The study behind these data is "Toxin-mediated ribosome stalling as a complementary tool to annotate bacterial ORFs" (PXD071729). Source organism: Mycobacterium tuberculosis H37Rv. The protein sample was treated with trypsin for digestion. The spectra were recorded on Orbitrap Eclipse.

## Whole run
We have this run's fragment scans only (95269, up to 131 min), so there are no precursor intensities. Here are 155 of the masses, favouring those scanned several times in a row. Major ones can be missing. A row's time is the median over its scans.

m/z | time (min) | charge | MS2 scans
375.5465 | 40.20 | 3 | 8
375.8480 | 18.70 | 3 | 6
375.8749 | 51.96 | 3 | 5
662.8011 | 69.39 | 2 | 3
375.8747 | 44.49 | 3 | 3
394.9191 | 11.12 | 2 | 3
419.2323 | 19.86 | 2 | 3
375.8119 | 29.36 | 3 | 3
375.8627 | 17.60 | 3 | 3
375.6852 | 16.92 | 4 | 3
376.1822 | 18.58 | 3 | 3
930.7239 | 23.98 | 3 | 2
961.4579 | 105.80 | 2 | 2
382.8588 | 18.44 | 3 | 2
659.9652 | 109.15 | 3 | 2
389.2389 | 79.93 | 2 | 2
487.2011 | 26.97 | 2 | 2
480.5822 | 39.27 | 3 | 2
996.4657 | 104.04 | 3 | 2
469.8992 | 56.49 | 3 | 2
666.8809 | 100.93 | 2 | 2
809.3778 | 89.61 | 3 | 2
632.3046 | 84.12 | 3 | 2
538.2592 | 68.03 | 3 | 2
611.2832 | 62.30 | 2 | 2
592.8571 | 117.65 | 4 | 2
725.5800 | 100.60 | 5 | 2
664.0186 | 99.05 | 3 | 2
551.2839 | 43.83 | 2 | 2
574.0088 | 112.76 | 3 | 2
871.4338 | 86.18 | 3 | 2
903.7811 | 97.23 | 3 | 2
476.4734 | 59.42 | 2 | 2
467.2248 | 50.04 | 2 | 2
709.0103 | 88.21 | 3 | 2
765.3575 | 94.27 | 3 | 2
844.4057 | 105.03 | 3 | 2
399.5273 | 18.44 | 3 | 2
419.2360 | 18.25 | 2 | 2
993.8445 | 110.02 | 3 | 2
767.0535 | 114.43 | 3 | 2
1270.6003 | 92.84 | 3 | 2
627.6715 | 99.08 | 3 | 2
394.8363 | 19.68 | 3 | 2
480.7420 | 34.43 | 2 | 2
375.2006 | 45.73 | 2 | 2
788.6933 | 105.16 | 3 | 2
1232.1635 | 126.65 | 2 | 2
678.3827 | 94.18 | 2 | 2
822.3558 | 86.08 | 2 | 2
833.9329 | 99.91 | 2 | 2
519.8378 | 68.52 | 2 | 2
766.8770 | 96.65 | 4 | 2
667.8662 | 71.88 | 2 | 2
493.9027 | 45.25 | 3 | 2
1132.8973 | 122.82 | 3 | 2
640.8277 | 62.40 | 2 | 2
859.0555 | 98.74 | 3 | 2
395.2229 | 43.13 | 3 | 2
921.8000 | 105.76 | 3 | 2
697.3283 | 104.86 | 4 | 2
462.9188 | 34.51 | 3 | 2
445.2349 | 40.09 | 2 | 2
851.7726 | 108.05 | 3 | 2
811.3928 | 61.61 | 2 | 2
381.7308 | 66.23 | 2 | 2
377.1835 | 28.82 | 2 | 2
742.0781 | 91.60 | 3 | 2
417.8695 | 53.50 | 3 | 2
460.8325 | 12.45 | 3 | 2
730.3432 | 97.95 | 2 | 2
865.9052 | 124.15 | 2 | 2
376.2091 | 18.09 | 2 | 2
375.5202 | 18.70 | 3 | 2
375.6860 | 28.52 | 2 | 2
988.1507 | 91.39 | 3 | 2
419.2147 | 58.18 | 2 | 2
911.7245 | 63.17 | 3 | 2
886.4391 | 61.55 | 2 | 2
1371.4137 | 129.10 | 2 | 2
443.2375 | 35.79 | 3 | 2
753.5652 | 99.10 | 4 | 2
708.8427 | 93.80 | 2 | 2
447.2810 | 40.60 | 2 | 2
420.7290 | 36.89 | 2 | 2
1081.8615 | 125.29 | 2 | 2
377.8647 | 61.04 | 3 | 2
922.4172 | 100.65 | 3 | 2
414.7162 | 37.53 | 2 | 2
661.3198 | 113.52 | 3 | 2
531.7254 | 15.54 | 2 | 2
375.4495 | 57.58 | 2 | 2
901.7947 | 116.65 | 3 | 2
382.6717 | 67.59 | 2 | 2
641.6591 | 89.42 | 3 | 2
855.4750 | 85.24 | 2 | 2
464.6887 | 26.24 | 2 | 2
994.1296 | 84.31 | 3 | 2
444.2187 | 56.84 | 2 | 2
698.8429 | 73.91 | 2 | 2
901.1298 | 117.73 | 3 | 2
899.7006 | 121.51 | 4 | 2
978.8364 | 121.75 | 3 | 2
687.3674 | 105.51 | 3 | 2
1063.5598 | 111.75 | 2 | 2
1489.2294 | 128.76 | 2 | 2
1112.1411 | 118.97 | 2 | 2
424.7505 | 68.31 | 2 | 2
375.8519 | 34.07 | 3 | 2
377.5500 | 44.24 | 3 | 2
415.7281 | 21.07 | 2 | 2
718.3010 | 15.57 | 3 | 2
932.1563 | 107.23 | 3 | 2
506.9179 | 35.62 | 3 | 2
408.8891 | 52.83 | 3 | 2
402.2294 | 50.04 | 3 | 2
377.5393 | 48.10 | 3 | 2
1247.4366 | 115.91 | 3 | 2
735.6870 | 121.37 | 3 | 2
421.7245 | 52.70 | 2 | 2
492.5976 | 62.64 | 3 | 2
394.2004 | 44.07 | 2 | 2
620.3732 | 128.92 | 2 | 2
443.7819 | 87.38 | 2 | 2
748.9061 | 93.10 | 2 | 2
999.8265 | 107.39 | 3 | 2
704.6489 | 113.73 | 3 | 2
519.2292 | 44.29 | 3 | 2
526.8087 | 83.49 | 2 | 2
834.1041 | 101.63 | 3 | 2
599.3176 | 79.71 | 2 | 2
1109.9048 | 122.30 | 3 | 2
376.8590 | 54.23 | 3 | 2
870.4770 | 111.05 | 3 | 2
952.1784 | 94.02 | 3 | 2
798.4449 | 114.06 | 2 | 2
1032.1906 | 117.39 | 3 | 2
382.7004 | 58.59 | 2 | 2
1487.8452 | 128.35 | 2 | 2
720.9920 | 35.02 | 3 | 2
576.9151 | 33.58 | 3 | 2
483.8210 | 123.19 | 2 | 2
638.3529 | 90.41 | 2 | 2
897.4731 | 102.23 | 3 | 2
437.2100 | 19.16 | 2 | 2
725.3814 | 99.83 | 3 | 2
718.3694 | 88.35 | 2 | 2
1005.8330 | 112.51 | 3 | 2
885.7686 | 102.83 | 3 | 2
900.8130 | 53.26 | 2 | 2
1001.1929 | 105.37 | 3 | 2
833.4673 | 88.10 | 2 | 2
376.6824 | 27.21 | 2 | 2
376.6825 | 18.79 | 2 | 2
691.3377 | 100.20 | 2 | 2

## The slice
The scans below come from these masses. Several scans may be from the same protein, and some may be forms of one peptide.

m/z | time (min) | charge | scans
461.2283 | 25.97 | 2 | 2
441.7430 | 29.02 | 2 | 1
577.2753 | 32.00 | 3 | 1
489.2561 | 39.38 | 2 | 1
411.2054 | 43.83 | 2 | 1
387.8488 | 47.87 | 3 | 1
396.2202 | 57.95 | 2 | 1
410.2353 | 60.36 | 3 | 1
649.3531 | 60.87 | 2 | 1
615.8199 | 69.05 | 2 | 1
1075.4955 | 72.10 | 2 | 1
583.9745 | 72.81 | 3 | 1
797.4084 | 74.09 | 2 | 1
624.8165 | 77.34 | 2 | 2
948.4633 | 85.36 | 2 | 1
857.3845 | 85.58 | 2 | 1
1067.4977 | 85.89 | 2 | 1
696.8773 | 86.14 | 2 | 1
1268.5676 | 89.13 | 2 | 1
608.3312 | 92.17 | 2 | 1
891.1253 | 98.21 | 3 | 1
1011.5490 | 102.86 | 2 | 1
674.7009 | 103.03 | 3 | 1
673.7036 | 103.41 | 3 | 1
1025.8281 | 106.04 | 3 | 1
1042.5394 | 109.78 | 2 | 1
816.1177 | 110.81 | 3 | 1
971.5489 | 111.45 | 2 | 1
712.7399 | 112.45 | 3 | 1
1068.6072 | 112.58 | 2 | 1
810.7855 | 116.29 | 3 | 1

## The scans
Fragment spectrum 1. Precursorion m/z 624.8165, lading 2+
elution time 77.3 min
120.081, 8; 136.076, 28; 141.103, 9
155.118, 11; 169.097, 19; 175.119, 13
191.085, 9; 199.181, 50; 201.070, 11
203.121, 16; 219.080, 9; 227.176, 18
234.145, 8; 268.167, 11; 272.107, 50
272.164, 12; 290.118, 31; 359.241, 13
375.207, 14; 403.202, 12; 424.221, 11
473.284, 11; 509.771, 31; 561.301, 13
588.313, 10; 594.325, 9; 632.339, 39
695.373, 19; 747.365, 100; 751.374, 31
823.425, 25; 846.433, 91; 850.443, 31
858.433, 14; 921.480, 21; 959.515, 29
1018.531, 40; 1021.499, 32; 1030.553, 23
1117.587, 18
Assigned peaks: 175.119 y1 | 191.085 a2 | 201.070 b2-H2O | 219.080 b2 | 272.107 b3-H2O | 290.118 b3 | 359.241 y3 | 375.207 a4 | 403.202 b4 | 561.301 y5 | 632.339 y6 | 747.365 y7 | 846.433 y8 | 959.515 y9 | 1030.553 y10 | 1117.587 y11
Top candidate: MSALVDASDALR - 99%
Probably co-isolated: ILYYTGINYK [z=2] - 227.176 b2 | 424.221 y3 | 594.325 y5 | 695.373 y6 | 858.433 y7 | 1021.499 y8

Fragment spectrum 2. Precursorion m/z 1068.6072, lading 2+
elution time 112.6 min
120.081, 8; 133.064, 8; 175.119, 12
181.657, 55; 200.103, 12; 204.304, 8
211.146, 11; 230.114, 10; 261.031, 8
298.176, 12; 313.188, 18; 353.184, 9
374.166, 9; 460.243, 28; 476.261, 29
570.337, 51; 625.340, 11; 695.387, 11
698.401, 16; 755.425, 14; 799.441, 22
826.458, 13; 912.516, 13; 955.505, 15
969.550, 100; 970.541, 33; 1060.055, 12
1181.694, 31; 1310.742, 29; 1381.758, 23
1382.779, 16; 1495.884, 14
Assigned peaks: 175.119 y1 | 230.114 int. TQ | 570.337 y5 | 698.401 y6 | 755.425 b7 | 799.441 y7 | 826.458 b8 | 912.516 y8 | 955.505 b9 | 969.550 y9 | 1181.694 y11 | 1310.742 y12 | 1381.758 y13
Top candidate: GLTQIELAELVGLTQPAINR - 90%

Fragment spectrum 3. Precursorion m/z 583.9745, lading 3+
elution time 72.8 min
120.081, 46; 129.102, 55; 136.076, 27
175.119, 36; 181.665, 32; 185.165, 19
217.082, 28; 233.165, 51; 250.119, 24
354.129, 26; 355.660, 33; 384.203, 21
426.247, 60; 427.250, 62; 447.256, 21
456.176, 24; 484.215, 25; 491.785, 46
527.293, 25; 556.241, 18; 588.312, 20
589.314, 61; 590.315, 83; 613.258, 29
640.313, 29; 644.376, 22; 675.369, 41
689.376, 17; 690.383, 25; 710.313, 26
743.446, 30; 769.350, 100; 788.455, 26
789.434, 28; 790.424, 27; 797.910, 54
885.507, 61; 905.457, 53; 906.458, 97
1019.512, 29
Assigned peaks: 136.076 immonium Y | 175.119 y1 | 250.119 a2 | 1019.512 y9
Top candidate: NYQLLVTAQTDAEKR - 60% or other - 40%

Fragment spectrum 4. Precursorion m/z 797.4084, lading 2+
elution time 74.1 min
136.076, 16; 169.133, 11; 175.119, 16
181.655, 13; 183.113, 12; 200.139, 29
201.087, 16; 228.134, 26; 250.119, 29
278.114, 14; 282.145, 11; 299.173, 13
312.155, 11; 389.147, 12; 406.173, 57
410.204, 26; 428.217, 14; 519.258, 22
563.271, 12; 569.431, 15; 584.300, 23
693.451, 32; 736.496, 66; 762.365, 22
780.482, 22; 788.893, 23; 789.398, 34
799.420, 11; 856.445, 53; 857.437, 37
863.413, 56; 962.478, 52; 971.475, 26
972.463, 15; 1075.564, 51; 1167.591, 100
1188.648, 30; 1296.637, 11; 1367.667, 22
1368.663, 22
Assigned peaks: 136.076 immonium Y | 250.119 a2 | 278.114 b2 | 389.147 b3-NH3 | 406.173 b3 | 519.258 b4 | 563.271 y5 | 762.365 y7 | 788.893 parent-NH3(2+) | 789.398 parent-NH3(2+) 13C | 863.413 y8 | 962.478 y9 | 1075.564 y10 | 1188.648 y11
Top candidate: NYQLLVTAQTDAEK - 99%
Probably co-isolated: QVAEPVDGPWANGVR [z=2] - 175.119 y1 | 228.134 b2 | 299.173 b3 | 428.217 b4 | 799.420 y7 | 856.445 y8 | 971.475 y9 | 1167.591 y11 | 1296.637 y12 | 1367.667 y13

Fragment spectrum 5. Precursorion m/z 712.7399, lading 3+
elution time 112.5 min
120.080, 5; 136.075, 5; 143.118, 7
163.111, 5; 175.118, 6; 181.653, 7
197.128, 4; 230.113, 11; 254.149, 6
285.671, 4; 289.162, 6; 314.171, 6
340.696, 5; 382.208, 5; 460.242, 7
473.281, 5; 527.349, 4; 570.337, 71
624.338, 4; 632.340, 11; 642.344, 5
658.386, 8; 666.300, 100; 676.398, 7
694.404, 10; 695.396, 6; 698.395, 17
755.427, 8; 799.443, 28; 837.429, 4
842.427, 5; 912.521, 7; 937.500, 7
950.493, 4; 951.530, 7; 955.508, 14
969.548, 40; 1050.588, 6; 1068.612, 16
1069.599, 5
Same neutral mass as scan 2, in a different charge state and at about the same time. Recurring here: that scan's b7, b9, y1, y5, y6, y7, y8 and y9.
Assigned peaks: 143.118 a2 | 175.118 y1 | 230.113 int. TQ | 254.149 b3-H2O | 285.671 y5(2+) | 289.162 y2 | 314.171 int. ELA | 382.208 b4-H2O | 473.281 y4 | 570.337 y5 | 624.338 b6-H2O | 642.344 b6 | 698.395 y6 | 755.427 b7 | 799.443 y7 | 912.521 y8 | 937.500 b9-H2O | 951.530 y9-H2O | 955.508 b9 | 969.548 y9 | 1050.588 b10-H2O
Top candidate: GLTQIELAELVGLTQPAINR - 99%

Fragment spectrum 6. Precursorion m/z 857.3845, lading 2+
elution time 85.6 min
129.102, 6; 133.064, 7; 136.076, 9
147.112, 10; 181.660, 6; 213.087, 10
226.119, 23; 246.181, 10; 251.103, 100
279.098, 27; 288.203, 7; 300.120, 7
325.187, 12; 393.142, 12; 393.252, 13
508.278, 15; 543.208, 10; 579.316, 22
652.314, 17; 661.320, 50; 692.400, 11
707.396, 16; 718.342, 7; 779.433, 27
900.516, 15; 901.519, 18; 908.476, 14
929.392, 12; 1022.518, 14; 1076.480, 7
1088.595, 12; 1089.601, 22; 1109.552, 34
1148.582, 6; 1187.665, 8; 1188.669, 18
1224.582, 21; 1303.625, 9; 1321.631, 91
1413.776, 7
Assigned peaks: 129.102 y1-H2O | 136.076 immonium Y | 147.112 y1 | 213.087 int. PD | 246.181 y2 | 251.103 a2 | 279.098 b2 | 300.120 int. PDS | 393.142 b3 | 393.252 y3 | 508.278 y4 | 543.208 int. PDSNE | 579.316 y5 | 652.314 y12-H2O(2+) | 661.320 y12(2+) | 692.400 y6 | 718.342 y13(2+) | 779.433 y7 | 908.476 y8 | 1022.518 y9 | 1109.552 y10 | 1224.582 y11 | 1303.625 y12-H2O | 1321.631 y12
Top candidate: DYNPDSNESLADFVK - 99%

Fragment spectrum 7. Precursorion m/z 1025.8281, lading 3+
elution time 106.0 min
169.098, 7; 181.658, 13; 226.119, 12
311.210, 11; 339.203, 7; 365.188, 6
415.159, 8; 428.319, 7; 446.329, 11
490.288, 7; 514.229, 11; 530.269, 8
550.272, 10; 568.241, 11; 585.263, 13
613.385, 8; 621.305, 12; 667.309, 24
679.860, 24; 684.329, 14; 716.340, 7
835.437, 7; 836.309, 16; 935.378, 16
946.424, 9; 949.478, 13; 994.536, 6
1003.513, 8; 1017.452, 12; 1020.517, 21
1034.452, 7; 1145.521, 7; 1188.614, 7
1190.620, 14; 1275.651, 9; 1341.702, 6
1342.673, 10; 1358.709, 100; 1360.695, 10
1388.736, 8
Assigned peaks: 169.098 int. PA | 226.119 int. PAG | 339.203 int. PAGL | 365.188 y3 | 415.159 b4 | 514.229 b5 | 550.272 y5 | 568.241 b6-NH3 | 585.263 b6 | 621.305 y6 | 667.309 b7-NH3 | 679.860 y14(2+) | 684.329 b7 | 835.437 y8 | 949.478 y9 | 1020.517 y10 | 1190.620 y12 | 1341.702 y14-NH3 | 1358.709 y14
Top candidate: NGNEVAVTTETC(cam)DQVVPAGLANTLANAMSK - 90%

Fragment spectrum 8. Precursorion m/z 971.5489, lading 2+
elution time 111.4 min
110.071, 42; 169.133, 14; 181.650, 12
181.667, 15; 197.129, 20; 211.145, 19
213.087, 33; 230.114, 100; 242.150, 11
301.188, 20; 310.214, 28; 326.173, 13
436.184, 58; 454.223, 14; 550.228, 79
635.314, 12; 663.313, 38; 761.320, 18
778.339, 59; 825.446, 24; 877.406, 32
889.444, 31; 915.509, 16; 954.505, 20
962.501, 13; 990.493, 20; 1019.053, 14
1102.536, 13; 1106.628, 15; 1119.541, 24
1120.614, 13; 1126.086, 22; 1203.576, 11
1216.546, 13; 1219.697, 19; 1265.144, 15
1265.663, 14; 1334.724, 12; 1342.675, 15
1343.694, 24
Assigned peaks: 211.145 b2 | 310.214 b3 | 1120.614 y10 | 1219.697 y11
Top candidate: IPVIGENVDDIVGVVYLK - 60% or other - 40%

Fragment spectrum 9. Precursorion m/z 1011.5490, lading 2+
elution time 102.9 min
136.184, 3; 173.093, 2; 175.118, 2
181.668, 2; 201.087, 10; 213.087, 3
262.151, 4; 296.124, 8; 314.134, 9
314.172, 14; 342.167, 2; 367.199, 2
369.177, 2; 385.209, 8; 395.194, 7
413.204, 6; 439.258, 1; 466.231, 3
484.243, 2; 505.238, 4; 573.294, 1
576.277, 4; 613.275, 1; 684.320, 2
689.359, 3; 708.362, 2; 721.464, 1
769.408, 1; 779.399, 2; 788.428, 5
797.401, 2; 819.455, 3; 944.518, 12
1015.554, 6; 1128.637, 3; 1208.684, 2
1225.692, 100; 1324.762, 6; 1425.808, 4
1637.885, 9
Assigned peaks: 173.093 a2 | 175.118 y1 | 201.087 b2 | 213.087 int. PD | 262.151 y2 | 296.124 int. PDT-H2O | 314.134 int. PDT | 314.172 b3 | 367.199 b4-H2O | 385.209 b4 | 413.204 int. PDTV | 505.238 y5 | 576.277 y6 | 689.359 y7 | 769.408 a8 | 779.399 b8-H2O | 788.428 y8 | 797.401 b8 | 819.455 y17(2+) | 944.518 y10 | 1015.554 y11 | 1128.637 y12 | 1225.692 y13 | 1324.762 y14 | 1425.808 y15 | 1637.885 y17
Top candidate: AELAPDTVPLAGVVLAGGESR - 99%

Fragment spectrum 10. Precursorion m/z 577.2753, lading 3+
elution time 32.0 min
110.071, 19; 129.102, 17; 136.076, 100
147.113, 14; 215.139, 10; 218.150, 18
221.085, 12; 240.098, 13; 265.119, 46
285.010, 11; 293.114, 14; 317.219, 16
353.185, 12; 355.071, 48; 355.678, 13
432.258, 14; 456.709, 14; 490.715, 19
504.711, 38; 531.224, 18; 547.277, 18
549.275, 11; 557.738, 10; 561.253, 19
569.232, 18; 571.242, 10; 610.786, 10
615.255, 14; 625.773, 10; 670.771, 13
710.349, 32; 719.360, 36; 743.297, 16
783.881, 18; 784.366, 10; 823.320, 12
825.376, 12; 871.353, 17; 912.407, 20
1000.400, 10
Assigned peaks: 110.071 immonium H | 129.102 y1-H2O | 136.076 immonium Y | 147.113 y1 | 218.150 y2 | 265.119 a2 | 293.114 b2 | 317.219 y3 | 710.349 y13-H2O(2+) | 719.360 y13(2+) | 783.881 y14(2+) | 823.320 b7
Top candidate: YESGDRDPDQHIVAK - 90%

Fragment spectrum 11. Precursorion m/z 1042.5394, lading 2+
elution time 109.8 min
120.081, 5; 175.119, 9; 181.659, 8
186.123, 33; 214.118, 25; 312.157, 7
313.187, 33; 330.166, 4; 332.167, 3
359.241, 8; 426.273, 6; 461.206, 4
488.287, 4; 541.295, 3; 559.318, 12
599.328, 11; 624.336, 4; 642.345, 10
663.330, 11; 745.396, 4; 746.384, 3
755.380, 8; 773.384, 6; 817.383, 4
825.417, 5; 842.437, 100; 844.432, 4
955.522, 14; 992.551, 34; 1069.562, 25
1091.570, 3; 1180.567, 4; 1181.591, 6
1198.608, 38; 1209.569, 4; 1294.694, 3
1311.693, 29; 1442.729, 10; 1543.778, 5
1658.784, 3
Assigned peaks: 175.119 y1 | 186.123 a2 | 214.118 b2 | 312.157 int. LDT-H2O | 313.187 b3 | 330.166 int. LDT | 359.241 y3 | 426.273 b4 | 461.206 int. LDTM | 488.287 y4 | 541.295 b5 | 559.318 y5 | 624.336 b6-H2O | 642.345 b6 | 745.396 a7 | 755.380 b7-H2O | 773.384 b7 | 825.417 y8-NH3 | 842.437 y8 | 955.522 y9 | 1069.562 y10 | 1181.591 y11-NH3 | 1198.608 y11 | 1311.693 y12 | 1442.729 y13 | 1543.778 y14 | 1658.784 y15
Top candidate: NVVLDTMIENLPGEAEALR - 99%

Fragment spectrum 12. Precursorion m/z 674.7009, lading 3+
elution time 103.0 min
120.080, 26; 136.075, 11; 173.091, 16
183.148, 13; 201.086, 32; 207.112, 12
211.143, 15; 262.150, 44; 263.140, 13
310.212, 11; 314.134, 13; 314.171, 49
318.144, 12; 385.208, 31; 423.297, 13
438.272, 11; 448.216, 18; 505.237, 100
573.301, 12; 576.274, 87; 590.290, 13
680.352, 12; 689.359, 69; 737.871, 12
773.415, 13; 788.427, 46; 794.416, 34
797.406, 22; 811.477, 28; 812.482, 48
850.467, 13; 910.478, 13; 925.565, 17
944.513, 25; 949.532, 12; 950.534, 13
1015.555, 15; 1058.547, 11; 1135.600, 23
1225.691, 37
The same neutral mass as scan 9, at another charge and at about the same time. Recurring here: that scan's y2, y5, y6, y7, y8, y10, y11 and y13.
Assigned peaks: 173.091 a2 | 183.148 int. PL-CO | 201.086 b2 | 211.143 int. PL | 262.150 y2 | 310.212 int. VPL | 314.134 int. PDT | 314.171 b3 | 385.208 b4 | 438.272 int. PLAGV | 448.216 y4 | 505.237 y5 | 576.274 y6 | 689.359 y7 | 788.427 y8 | 797.406 b8 | 944.513 y10 | 1015.555 y11 | 1135.600 b12 | 1225.691 y13
Top candidate: AELAPDTVPLAGVVLAGGESR - 99%

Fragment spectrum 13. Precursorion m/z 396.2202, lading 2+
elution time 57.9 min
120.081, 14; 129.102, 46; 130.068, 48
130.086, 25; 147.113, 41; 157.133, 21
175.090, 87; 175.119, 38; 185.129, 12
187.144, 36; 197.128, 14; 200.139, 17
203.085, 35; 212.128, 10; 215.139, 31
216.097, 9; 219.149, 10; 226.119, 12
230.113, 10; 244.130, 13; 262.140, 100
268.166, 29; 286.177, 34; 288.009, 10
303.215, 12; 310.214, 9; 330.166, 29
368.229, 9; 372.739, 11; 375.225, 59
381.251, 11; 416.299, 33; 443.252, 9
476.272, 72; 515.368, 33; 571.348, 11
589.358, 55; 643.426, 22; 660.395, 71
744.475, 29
Assigned peaks: 129.102 y1-H2O | 130.086 y1-NH3 | 147.113 y1 | 157.133 int. AL-CO | 175.090 a2 | 185.129 int. AL | 187.144 int. LT-CO | 197.128 int. LT-H2O | 203.085 b2 | 215.139 int. LT | 244.130 y2-H2O | 262.140 y2 | 286.177 y5-H2O(2+) | 330.166 int. TLD | 375.225 y3 | 443.252 int. LTLD | 476.272 y4 | 571.348 y5-H2O | 589.358 y5 | 660.395 y6
Top candidate: MALTLDK - 99%

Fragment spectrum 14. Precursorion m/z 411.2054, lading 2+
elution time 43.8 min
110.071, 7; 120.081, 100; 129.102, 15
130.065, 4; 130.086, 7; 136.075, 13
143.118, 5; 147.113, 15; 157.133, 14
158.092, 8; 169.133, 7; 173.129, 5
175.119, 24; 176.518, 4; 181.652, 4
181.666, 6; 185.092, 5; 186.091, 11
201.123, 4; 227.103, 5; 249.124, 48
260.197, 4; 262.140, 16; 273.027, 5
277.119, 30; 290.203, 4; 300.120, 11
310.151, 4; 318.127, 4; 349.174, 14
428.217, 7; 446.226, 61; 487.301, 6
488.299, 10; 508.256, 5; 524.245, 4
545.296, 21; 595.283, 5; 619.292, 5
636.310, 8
Assigned peaks: 120.081 immonium F | 129.102 y1-H2O | 130.086 y1-NH3 | 147.113 y1 | 185.092 int. PS | 249.124 a2 | 262.140 y2 | 277.119 b2 | 300.120 int. PSD | 349.174 y3 | 428.217 y4-H2O | 446.226 y4 | 545.296 y5
Top candidate: FEVPSDK - 99%

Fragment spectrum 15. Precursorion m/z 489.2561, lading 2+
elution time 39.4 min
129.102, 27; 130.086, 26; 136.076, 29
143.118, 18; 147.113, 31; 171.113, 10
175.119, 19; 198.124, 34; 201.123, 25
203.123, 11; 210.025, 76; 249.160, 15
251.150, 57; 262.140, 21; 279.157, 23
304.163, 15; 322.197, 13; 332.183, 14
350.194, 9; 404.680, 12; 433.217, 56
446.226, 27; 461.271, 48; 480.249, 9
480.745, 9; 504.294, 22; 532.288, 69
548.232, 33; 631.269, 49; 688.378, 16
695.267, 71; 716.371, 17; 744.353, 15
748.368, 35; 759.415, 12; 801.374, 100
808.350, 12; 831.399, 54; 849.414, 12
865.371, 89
Against scan 14, the neutral mass is about 156.10 Da heavier. The peaks in common include that scan's y1, y2 and y4. Moved by the same mass: scan 14's b2 to 433.217 (b3 here).
Assigned peaks: 129.102 y1-H2O | 130.086 y1-NH3 | 147.113 y1 | 262.140 y2 | 433.217 b3 | 446.226 y4 | 480.249 parent-H2O(2+) | 480.745 parent-NH3(2+) | 504.294 a4 | 532.288 b4 | 688.378 a6 | 716.371 b6 | 831.399 b7
Top candidate: RFEVPSDK - 99%
Probably co-isolated: IGIM(ox)DEER [z=2] - 171.113 b2 | 175.119 y1 | 304.163 y2 | 548.232 y4 | 695.267 y5 | 808.350 y6 | 865.371 y7

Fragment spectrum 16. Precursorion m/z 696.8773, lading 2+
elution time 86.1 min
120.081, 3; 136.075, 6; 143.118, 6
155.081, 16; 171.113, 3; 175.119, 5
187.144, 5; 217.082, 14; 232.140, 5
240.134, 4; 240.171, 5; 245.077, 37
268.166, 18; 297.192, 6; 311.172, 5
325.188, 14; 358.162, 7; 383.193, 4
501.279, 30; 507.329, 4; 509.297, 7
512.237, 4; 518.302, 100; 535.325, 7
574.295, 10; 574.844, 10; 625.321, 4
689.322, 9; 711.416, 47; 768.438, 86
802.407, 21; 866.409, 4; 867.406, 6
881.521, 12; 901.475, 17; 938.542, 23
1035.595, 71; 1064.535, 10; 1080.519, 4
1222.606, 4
Assigned peaks: 155.081 int. PG | 175.119 y1 | 217.082 a2 | 232.140 y2 | 245.077 b2 | 268.166 int. LPG | 325.188 int. PGLG | 358.162 b3 | 501.279 y5 | 509.297 y11-H2O(2+) | 512.237 b5 | 518.302 y11(2+) | 535.325 int. PGLGPL | 574.844 y12(2+) | 625.321 b6 | 711.416 y7 | 768.438 y8 | 881.521 y9 | 938.542 y10 | 1035.595 y11
Top candidate: DELPGLGPLPATGR - 99%
Probably co-isolated: GISAYVLDGDNLR [z=2] - 171.113 b2 | 574.295 y5 | 689.322 y6 | 802.407 y7 | 901.475 y8 | 1064.535 y9 | 1222.606 y11

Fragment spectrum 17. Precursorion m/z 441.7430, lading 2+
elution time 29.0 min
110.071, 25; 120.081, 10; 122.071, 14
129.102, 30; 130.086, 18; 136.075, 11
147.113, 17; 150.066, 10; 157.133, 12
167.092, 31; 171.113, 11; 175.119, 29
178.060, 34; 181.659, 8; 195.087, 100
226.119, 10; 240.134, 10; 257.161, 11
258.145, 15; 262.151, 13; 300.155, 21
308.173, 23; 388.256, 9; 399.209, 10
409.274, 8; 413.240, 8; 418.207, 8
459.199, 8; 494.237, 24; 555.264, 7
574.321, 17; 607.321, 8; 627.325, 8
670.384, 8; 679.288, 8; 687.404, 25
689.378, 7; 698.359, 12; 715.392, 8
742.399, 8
Assigned peaks: 110.071 immonium H | 157.133 a2 | 175.119 y1 | 262.151 y2 | 399.209 y3 | 627.325 y5 | 698.359 y6
Top candidate: LAALDHSR - 99%
Probably co-isolated: GHLGELQK [z=2] - 147.113 y1 | 195.087 b2 | 308.173 b3 | 388.256 y3 | 494.237 b5 | 574.321 y5 | 607.321 b6 | 687.404 y6

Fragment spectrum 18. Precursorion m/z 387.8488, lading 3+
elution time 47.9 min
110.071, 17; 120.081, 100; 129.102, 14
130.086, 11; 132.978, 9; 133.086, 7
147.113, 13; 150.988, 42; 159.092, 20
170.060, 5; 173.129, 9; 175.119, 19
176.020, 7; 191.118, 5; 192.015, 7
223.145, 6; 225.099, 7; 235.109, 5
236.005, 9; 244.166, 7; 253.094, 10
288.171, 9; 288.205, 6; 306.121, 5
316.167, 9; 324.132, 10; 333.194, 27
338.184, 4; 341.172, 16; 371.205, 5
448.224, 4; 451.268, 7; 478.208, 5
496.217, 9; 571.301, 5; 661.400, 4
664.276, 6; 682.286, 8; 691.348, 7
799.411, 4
Assigned peaks: 110.071 immonium H | 120.081 immonium F | 129.102 y1-H2O | 130.086 y1-NH3 | 147.113 y1 | 159.092 immonium W | 191.118 a2 | 225.099 int. HS | 253.094 int. DH | 316.167 y2-NH3 | 324.132 int. ADH | 333.194 y2 | 448.224 y3 | 691.348 y6
Top candidate: FADHSGVDWK - 90%

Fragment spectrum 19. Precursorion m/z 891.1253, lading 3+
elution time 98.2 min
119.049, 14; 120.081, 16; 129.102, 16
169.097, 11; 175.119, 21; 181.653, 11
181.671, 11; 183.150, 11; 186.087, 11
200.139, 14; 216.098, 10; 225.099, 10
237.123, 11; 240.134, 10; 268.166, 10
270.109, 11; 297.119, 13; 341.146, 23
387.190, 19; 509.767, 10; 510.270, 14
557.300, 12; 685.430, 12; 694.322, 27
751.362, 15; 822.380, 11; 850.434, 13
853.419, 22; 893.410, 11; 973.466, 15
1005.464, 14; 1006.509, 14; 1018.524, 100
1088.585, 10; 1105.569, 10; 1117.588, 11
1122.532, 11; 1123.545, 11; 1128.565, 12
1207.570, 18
Assigned peaks: 129.102 y1-H2O | 200.139 y2-H2O | 216.098 int. GSA | 268.166 int. VPA | 270.109 b3-H2O | 387.190 b4 | 509.767 y10(2+) | 557.300 b6 | 751.362 y7 | 850.434 y8 | 1018.524 y10 | 1117.588 y11
Top candidate: ASEVVANGSAQLLEGQVPAVSTMVDAK - 60% or other - 40%

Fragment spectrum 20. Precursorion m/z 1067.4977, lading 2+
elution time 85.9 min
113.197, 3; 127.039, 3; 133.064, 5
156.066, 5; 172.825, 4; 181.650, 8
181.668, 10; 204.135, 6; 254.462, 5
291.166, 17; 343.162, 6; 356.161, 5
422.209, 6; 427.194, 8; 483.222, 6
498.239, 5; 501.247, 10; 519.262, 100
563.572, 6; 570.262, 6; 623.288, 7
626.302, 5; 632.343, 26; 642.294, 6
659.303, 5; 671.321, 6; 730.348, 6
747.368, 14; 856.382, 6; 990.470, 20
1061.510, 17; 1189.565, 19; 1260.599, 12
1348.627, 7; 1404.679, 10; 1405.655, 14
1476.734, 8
Assigned peaks: 204.135 y2 | 291.166 y3 | 343.162 b4 | 422.209 y4 | 501.247 y5-H2O | 519.262 y5 | 570.262 b7-H2O | 632.343 y6 | 659.303 b8 | 730.348 b9 | 747.368 y7 | 856.382 b11-H2O | 990.470 y9 | 1061.510 y10 | 1189.565 y12 | 1260.599 y13 | 1404.679 y15
Top candidate: DAVGSGTAAGSAGAAGWDLPMSGK - 99%

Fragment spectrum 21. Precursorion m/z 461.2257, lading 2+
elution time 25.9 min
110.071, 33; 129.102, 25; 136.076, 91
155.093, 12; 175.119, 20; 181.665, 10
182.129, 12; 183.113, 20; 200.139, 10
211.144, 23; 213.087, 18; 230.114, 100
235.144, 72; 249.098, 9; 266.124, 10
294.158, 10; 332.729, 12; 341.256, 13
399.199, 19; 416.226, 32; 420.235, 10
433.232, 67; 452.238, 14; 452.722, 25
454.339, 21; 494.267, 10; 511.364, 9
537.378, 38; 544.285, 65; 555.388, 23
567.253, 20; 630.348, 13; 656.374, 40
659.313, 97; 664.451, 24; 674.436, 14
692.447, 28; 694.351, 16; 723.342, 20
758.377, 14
Assigned peaks: 136.076 immonium Y | 175.119 y1 | 235.144 a2 | 399.199 y4-NH3 | 416.226 y4 | 544.285 y6 | 659.313 y7 | 758.377 y8
Top candidate: YVDGAPGSR - 99%

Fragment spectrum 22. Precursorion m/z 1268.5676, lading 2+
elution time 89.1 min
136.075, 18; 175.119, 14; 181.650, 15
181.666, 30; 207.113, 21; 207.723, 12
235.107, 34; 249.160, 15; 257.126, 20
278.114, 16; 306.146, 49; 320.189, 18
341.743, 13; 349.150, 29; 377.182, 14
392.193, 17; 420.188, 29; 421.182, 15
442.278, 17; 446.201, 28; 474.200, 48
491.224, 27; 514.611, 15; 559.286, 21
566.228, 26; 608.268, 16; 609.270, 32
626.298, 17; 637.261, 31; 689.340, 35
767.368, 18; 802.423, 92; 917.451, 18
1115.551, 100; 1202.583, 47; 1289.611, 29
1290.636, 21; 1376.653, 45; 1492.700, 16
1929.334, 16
Assigned peaks: 136.075 immonium Y | 175.119 y1 | 207.113 a2 | 235.107 b2 | 257.126 int. AAN | 278.114 int. NY | 306.146 b3 | 349.150 int. ANY | 377.182 b4 | 420.188 int. AANY | 442.278 y4 | 474.200 b5-NH3 | 491.224 b5 | 637.261 b6-NH3 | 689.340 y6 | 767.368 b7 | 802.423 y7 | 917.451 y8 | 1115.551 y10 | 1202.583 y11 | 1289.611 y12 | 1376.653 y13
Top candidate: YAAANYIYDDSSSPTDLC(cam)SGPLR - 99%

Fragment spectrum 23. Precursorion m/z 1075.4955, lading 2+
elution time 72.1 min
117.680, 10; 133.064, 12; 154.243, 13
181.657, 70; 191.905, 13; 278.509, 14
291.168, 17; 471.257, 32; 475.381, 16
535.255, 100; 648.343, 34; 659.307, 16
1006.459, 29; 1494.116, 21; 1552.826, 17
Compared with scan 20, the neutral mass is about 16.00 Da heavier. Shared peaks include that scan's b8 and y3. Shifted by that mass: that scan's y5 to 535.255, y6 to 648.343, y9 to 1006.459.
Assigned peaks: 291.168 y3 | 471.257 y5-CH4SO | 535.255 y5 | 648.343 y6 | 659.307 b8 | 1006.459 y9
Top candidate: DAVGSGTAAGSAGAAGWDLPM(ox)SGK - 60% or other - 40%

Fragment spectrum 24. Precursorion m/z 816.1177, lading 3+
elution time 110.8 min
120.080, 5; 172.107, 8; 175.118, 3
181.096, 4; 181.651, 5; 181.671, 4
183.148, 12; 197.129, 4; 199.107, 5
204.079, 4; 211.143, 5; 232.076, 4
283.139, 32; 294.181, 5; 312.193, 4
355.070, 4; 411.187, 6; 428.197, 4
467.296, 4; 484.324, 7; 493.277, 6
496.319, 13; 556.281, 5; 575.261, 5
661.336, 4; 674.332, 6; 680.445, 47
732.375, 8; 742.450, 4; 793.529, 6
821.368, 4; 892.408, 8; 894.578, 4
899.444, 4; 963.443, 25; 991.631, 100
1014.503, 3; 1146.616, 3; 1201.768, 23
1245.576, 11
Assigned peaks: 120.080 immonium F | 175.118 y1 | 181.096 int. PT-H2O | 183.148 int. PL-CO | 197.129 int. PV | 199.107 int. PT | 204.079 a2 | 211.143 int. PL | 232.076 b2 | 283.139 int. PGQ | 294.181 int. PVP | 312.193 int. LPT | 428.197 b4 | 467.296 y4-NH3 | 484.324 y4 | 493.277 int. PGQPL | 496.319 y9(2+) | 575.261 b5 | 661.336 int. PVFVM(ox)A | 674.332 b6 | 680.445 y6 | 742.450 y14(2+) | 793.529 y7 | 821.368 b7 | 892.408 b8 | 894.578 y8 | 899.444 b9-CH4SO | 963.443 b9 | 991.631 y9 | 1201.768 y11 | 1245.576 b12
Top candidate: C(cam)APVFVM(ox)AAPGQPLPTLPVPVLR - 99%

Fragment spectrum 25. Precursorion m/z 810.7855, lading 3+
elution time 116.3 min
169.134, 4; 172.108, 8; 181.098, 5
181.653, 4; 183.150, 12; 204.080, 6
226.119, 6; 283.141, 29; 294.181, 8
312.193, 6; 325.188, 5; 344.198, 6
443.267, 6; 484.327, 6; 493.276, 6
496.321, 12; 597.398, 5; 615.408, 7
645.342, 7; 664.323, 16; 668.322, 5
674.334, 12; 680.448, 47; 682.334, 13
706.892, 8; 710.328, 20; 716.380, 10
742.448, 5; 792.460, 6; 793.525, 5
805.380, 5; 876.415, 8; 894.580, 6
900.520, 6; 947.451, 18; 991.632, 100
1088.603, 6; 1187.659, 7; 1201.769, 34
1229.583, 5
Compared with scan 24, this peptide measures about 16.00 Da lighter. Recurring here: that scan's y4, y6, y7, y8, y9, y9(2+), y11 and y14(2+). Shifted by that mass: scan 24's b7 to 805.380, b8 to 876.415, b9 to 947.451, b12 to 1229.583.
Assigned peaks: 204.080 a2 | 226.119 int. QP | 283.141 int. PGQ | 294.181 int. PVP | 312.193 int. LPT | 344.198 int. PVF | 443.267 int. PVFV | 484.327 y4 | 493.276 int. PGQPL | 496.321 y9(2+) | 645.342 int. PVFVMA | 674.334 b6 | 680.448 y6 | 742.448 y14(2+) | 793.525 y7 | 805.380 b7 | 876.415 b8 | 894.580 y8 | 947.451 b9 | 991.632 y9 | 1201.769 y11 | 1229.583 b12
Top candidate: C(cam)APVFVMAAPGQPLPTLPVPVLR - 90%

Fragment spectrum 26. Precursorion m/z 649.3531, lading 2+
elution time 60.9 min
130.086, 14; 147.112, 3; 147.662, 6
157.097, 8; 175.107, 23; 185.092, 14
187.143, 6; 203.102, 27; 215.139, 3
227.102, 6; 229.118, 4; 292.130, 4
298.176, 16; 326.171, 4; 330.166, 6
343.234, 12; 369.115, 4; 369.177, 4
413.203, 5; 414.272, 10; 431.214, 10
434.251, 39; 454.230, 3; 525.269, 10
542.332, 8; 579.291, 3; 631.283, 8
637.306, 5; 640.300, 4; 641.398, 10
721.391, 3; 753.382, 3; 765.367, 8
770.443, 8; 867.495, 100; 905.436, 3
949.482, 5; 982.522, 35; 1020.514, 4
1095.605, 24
Assigned peaks: 130.086 y1-NH3 | 147.112 y1 | 175.107 a2 | 185.092 b2-H2O | 187.143 int. TL-CO | 203.102 b2 | 215.139 int. TL | 227.102 int. PE | 229.118 int. LD | 298.176 b3-H2O | 326.171 int. LDP | 330.166 int. TLD | 343.234 y3 | 413.203 b4-H2O | 414.272 y4 | 431.214 b4 | 434.251 y8(2+) | 454.230 int. PEVQ | 525.269 int. PEVQA | 542.332 y5 | 641.398 y6 | 770.443 y7 | 867.495 y8 | 982.522 y9 | 1095.605 y10
Top candidate: TTLDPEVQAPVK - 99%

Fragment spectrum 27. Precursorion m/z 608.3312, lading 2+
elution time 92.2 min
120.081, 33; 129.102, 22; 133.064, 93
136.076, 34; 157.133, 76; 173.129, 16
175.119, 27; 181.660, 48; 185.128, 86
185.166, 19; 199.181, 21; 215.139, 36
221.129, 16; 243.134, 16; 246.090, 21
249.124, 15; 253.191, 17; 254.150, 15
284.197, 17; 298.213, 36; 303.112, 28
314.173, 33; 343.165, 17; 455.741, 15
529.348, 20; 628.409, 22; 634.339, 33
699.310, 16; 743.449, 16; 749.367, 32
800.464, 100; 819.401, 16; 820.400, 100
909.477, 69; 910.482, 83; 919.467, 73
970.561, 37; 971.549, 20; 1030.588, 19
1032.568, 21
Assigned peaks: 175.119 y1 | 246.090 b2 | 303.112 b3 | 529.348 y5 | 628.409 y6 | 743.449 y7 | 800.464 y8 | 970.561 y10
Top candidate: MNGLGDVLAVAR - 99%

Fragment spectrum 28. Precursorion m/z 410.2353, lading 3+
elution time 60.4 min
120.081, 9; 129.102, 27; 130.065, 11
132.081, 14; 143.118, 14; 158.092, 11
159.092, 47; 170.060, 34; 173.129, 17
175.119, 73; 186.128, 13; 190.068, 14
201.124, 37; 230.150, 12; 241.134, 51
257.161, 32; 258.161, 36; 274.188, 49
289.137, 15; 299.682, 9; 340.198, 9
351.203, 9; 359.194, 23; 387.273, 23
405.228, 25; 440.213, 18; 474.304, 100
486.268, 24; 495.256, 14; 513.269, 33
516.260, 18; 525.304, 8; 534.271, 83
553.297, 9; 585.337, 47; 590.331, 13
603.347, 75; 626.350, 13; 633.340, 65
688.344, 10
Assigned peaks: 158.092 y1-NH3 | 173.129 int. SI-CO | 175.119 y1 | 201.124 int. SI | 230.150 b2 | 257.161 y2-NH3 | 274.188 y2 | 359.194 b3 | 387.273 y3 | 474.304 y4 | 495.256 b5-H2O | 513.269 b5 | 585.337 y5-H2O | 603.347 y5 | 626.350 b6
Top candidate: TKEPGIESIVR - 99%

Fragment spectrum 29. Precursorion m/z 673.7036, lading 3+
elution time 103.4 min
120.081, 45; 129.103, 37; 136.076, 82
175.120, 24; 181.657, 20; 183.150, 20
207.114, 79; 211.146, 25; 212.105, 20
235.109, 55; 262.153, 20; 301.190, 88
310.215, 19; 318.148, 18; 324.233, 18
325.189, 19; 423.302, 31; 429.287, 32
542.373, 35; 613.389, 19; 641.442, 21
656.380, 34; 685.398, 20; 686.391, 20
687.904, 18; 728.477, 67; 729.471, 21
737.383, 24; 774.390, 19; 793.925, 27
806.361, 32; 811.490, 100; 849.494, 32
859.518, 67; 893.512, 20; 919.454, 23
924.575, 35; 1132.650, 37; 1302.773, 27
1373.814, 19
Assigned peaks: 129.103 y1-H2O | 136.076 immonium Y | 207.114 a2 | 212.105 int. PN | 235.109 b2 | 301.190 y3 | 325.189 int. PNL | 429.287 y4 | 542.373 y5 | 641.442 y6 | 728.477 y7 | 774.390 b8 | 849.494 y17(2+) | 859.518 y8 | 1132.650 y11 | 1302.773 y13 | 1373.814 y14
Top candidate: YASPNLAGISSVMSVIKPGK - 99%

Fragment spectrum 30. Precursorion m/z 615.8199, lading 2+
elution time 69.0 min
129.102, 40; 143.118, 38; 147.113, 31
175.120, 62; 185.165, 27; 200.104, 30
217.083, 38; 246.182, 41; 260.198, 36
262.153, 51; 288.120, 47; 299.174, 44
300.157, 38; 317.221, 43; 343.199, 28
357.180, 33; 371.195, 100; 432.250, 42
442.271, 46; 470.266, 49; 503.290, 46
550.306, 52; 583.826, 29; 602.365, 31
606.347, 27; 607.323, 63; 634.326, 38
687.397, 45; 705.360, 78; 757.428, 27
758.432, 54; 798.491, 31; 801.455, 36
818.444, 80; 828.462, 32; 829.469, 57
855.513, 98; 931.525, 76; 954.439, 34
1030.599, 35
Assigned peaks: 175.120 y1 | 503.290 y4 | 550.306 y10(2+) | 583.826 parent-CH4SO(2+) | 602.365 y5 | 607.323 parent-NH3(2+) | 798.491 y7 | 855.513 y8
Top candidate: MPM(ox)GPVVNLTR - 90% or M(ox)PMGPVVNLTR - 5%
Probably co-isolated: QAVILASGLDSR [z=2] - 200.104 b2 | 262.153 y2 | 299.174 b3 | 705.360 y7 | 818.444 y8 | 931.525 y9 | 1030.599 y10

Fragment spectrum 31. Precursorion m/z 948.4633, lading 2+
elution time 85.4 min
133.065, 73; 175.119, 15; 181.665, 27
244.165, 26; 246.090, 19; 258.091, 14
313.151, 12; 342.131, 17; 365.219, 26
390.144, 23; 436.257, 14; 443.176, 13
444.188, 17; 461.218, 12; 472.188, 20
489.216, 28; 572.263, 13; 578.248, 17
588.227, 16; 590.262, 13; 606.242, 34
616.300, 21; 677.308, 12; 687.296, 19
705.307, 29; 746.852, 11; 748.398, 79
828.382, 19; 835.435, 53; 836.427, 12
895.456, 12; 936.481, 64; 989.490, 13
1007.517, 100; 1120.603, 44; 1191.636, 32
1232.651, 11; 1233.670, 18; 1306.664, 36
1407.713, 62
Assigned peaks: 246.090 int. MN | 258.091 b3-H2O | 313.151 int. PNT | 365.219 y3 | 390.144 b4 | 436.257 y4 | 461.218 a5 | 472.188 b5-NH3 | 489.216 b5 | 590.262 b6 | 748.398 y7 | 835.435 y8 | 936.481 y9 | 1007.517 y10 | 1120.603 y11 | 1191.636 y12 | 1306.664 y13 | 1407.713 y14
Top candidate: GSMNVTDALATSPNTAFAK - 99%

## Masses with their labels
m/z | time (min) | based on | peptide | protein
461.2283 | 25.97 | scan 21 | YVDGAPGSR | ponA2
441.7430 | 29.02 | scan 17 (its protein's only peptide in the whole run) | LAALDHSR | vapB19 (rests on one peptide)
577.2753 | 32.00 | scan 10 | YESGDRDPDQHIVAK | Transcriptional regulatory protein (O53463)
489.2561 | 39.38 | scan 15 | RFEVPSDK | ponA2
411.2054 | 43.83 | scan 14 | FEVPSDK | ponA2
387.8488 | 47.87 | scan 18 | FADHSGVDWK | ponA2
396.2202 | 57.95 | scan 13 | MALTLDK | ponA2
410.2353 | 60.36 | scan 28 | TKEPGIESIVR | Transcriptional regulatory protein (O53463)
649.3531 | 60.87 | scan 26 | TTLDPEVQAPVK | ponA2
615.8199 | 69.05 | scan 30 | MPM(ox)GPVVNLTR (site uncertain) | Transcriptional regulatory protein (O53463)
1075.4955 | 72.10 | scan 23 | DAVGSGTAAGSAGAAGWDLPM(ox)SGK (uncertain) | ponA2, if the peptide is right
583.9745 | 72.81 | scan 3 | NYQLLVTAQTDAEKR (uncertain) | ponA2, if the peptide is right
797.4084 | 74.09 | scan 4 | NYQLLVTAQTDAEK | ponA2
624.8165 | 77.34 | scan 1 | MSALVDASDALR | mobA
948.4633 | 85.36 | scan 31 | GSMNVTDALATSPNTAFAK | ponA2
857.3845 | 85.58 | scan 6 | DYNPDSNESLADFVK | ponA2
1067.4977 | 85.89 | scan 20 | DAVGSGTAAGSAGAAGWDLPMSGK | ponA2
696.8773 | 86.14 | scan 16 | DELPGLGPLPATGR | mobA
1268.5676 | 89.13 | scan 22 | YAAANYIYDDSSSPTDLC(cam)SGPLR | ponA2
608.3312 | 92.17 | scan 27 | MNGLGDVLAVAR | Transcriptional regulatory protein (O53463)
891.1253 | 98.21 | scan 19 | ASEVVANGSAQLLEGQVPAVSTMVDAK (uncertain) | ponA2, if the peptide is right
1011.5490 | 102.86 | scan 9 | AELAPDTVPLAGVVLAGGESR | mobA
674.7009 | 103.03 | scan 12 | AELAPDTVPLAGVVLAGGESR | mobA
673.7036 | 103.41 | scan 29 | YASPNLAGISSVMSVIKPGK | ponA2
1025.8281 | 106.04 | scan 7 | NGNEVAVTTETC(cam)DQVVPAGLANTLANAMSK | ponA2
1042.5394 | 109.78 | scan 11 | NVVLDTMIENLPGEAEALR | ponA2
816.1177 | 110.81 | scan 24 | C(cam)APVFVM(ox)AAPGQPLPTLPVPVLR | mobA
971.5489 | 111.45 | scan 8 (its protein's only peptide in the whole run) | IPVIGENVDDIVGVVYLK (uncertain) | Rv2366c, if the peptide is right (rests on one peptide)
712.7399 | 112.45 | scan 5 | GLTQIELAELVGLTQPAINR | Transcriptional regulatory protein (O53463)
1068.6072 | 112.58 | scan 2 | GLTQIELAELVGLTQPAINR | Transcriptional regulatory protein (O53463)
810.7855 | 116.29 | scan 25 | C(cam)APVFVMAAPGQPLPTLPVPVLR | mobA

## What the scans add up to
- Scans 1, 9, 12, 16, 24 and 25: 4 peptides of Probable molybdenum cofactor guanylyltransferase (mobA, P9WJQ9). These scans cover residues 2-22, 52-88 and 164-175 of its 201 residues.
- Scans 2, 5, 10, 27, 28 and 30: 5 peptides of Transcriptional regulatory protein (Rv2017, O53463). These scans cover residues 1-12, 16-50, 141-151 and 289-299 of its 346 residues.
- Scans 4, 6, 7, 11, 13, 14, 15, 18, 20, 21, 22, 26, 29 and 31: 14 peptides of Murein polymerase (ponA2, A0A5R1Z6W3). These scans cover residues 81-88, 105-114, 143-156, 173-179, 250-268, 324-335, 341-360, 453-471, 501-515, 560-613, 632-654 and 694-702 of its 810 residues. Scans 3, 19 and 23 may belong here too.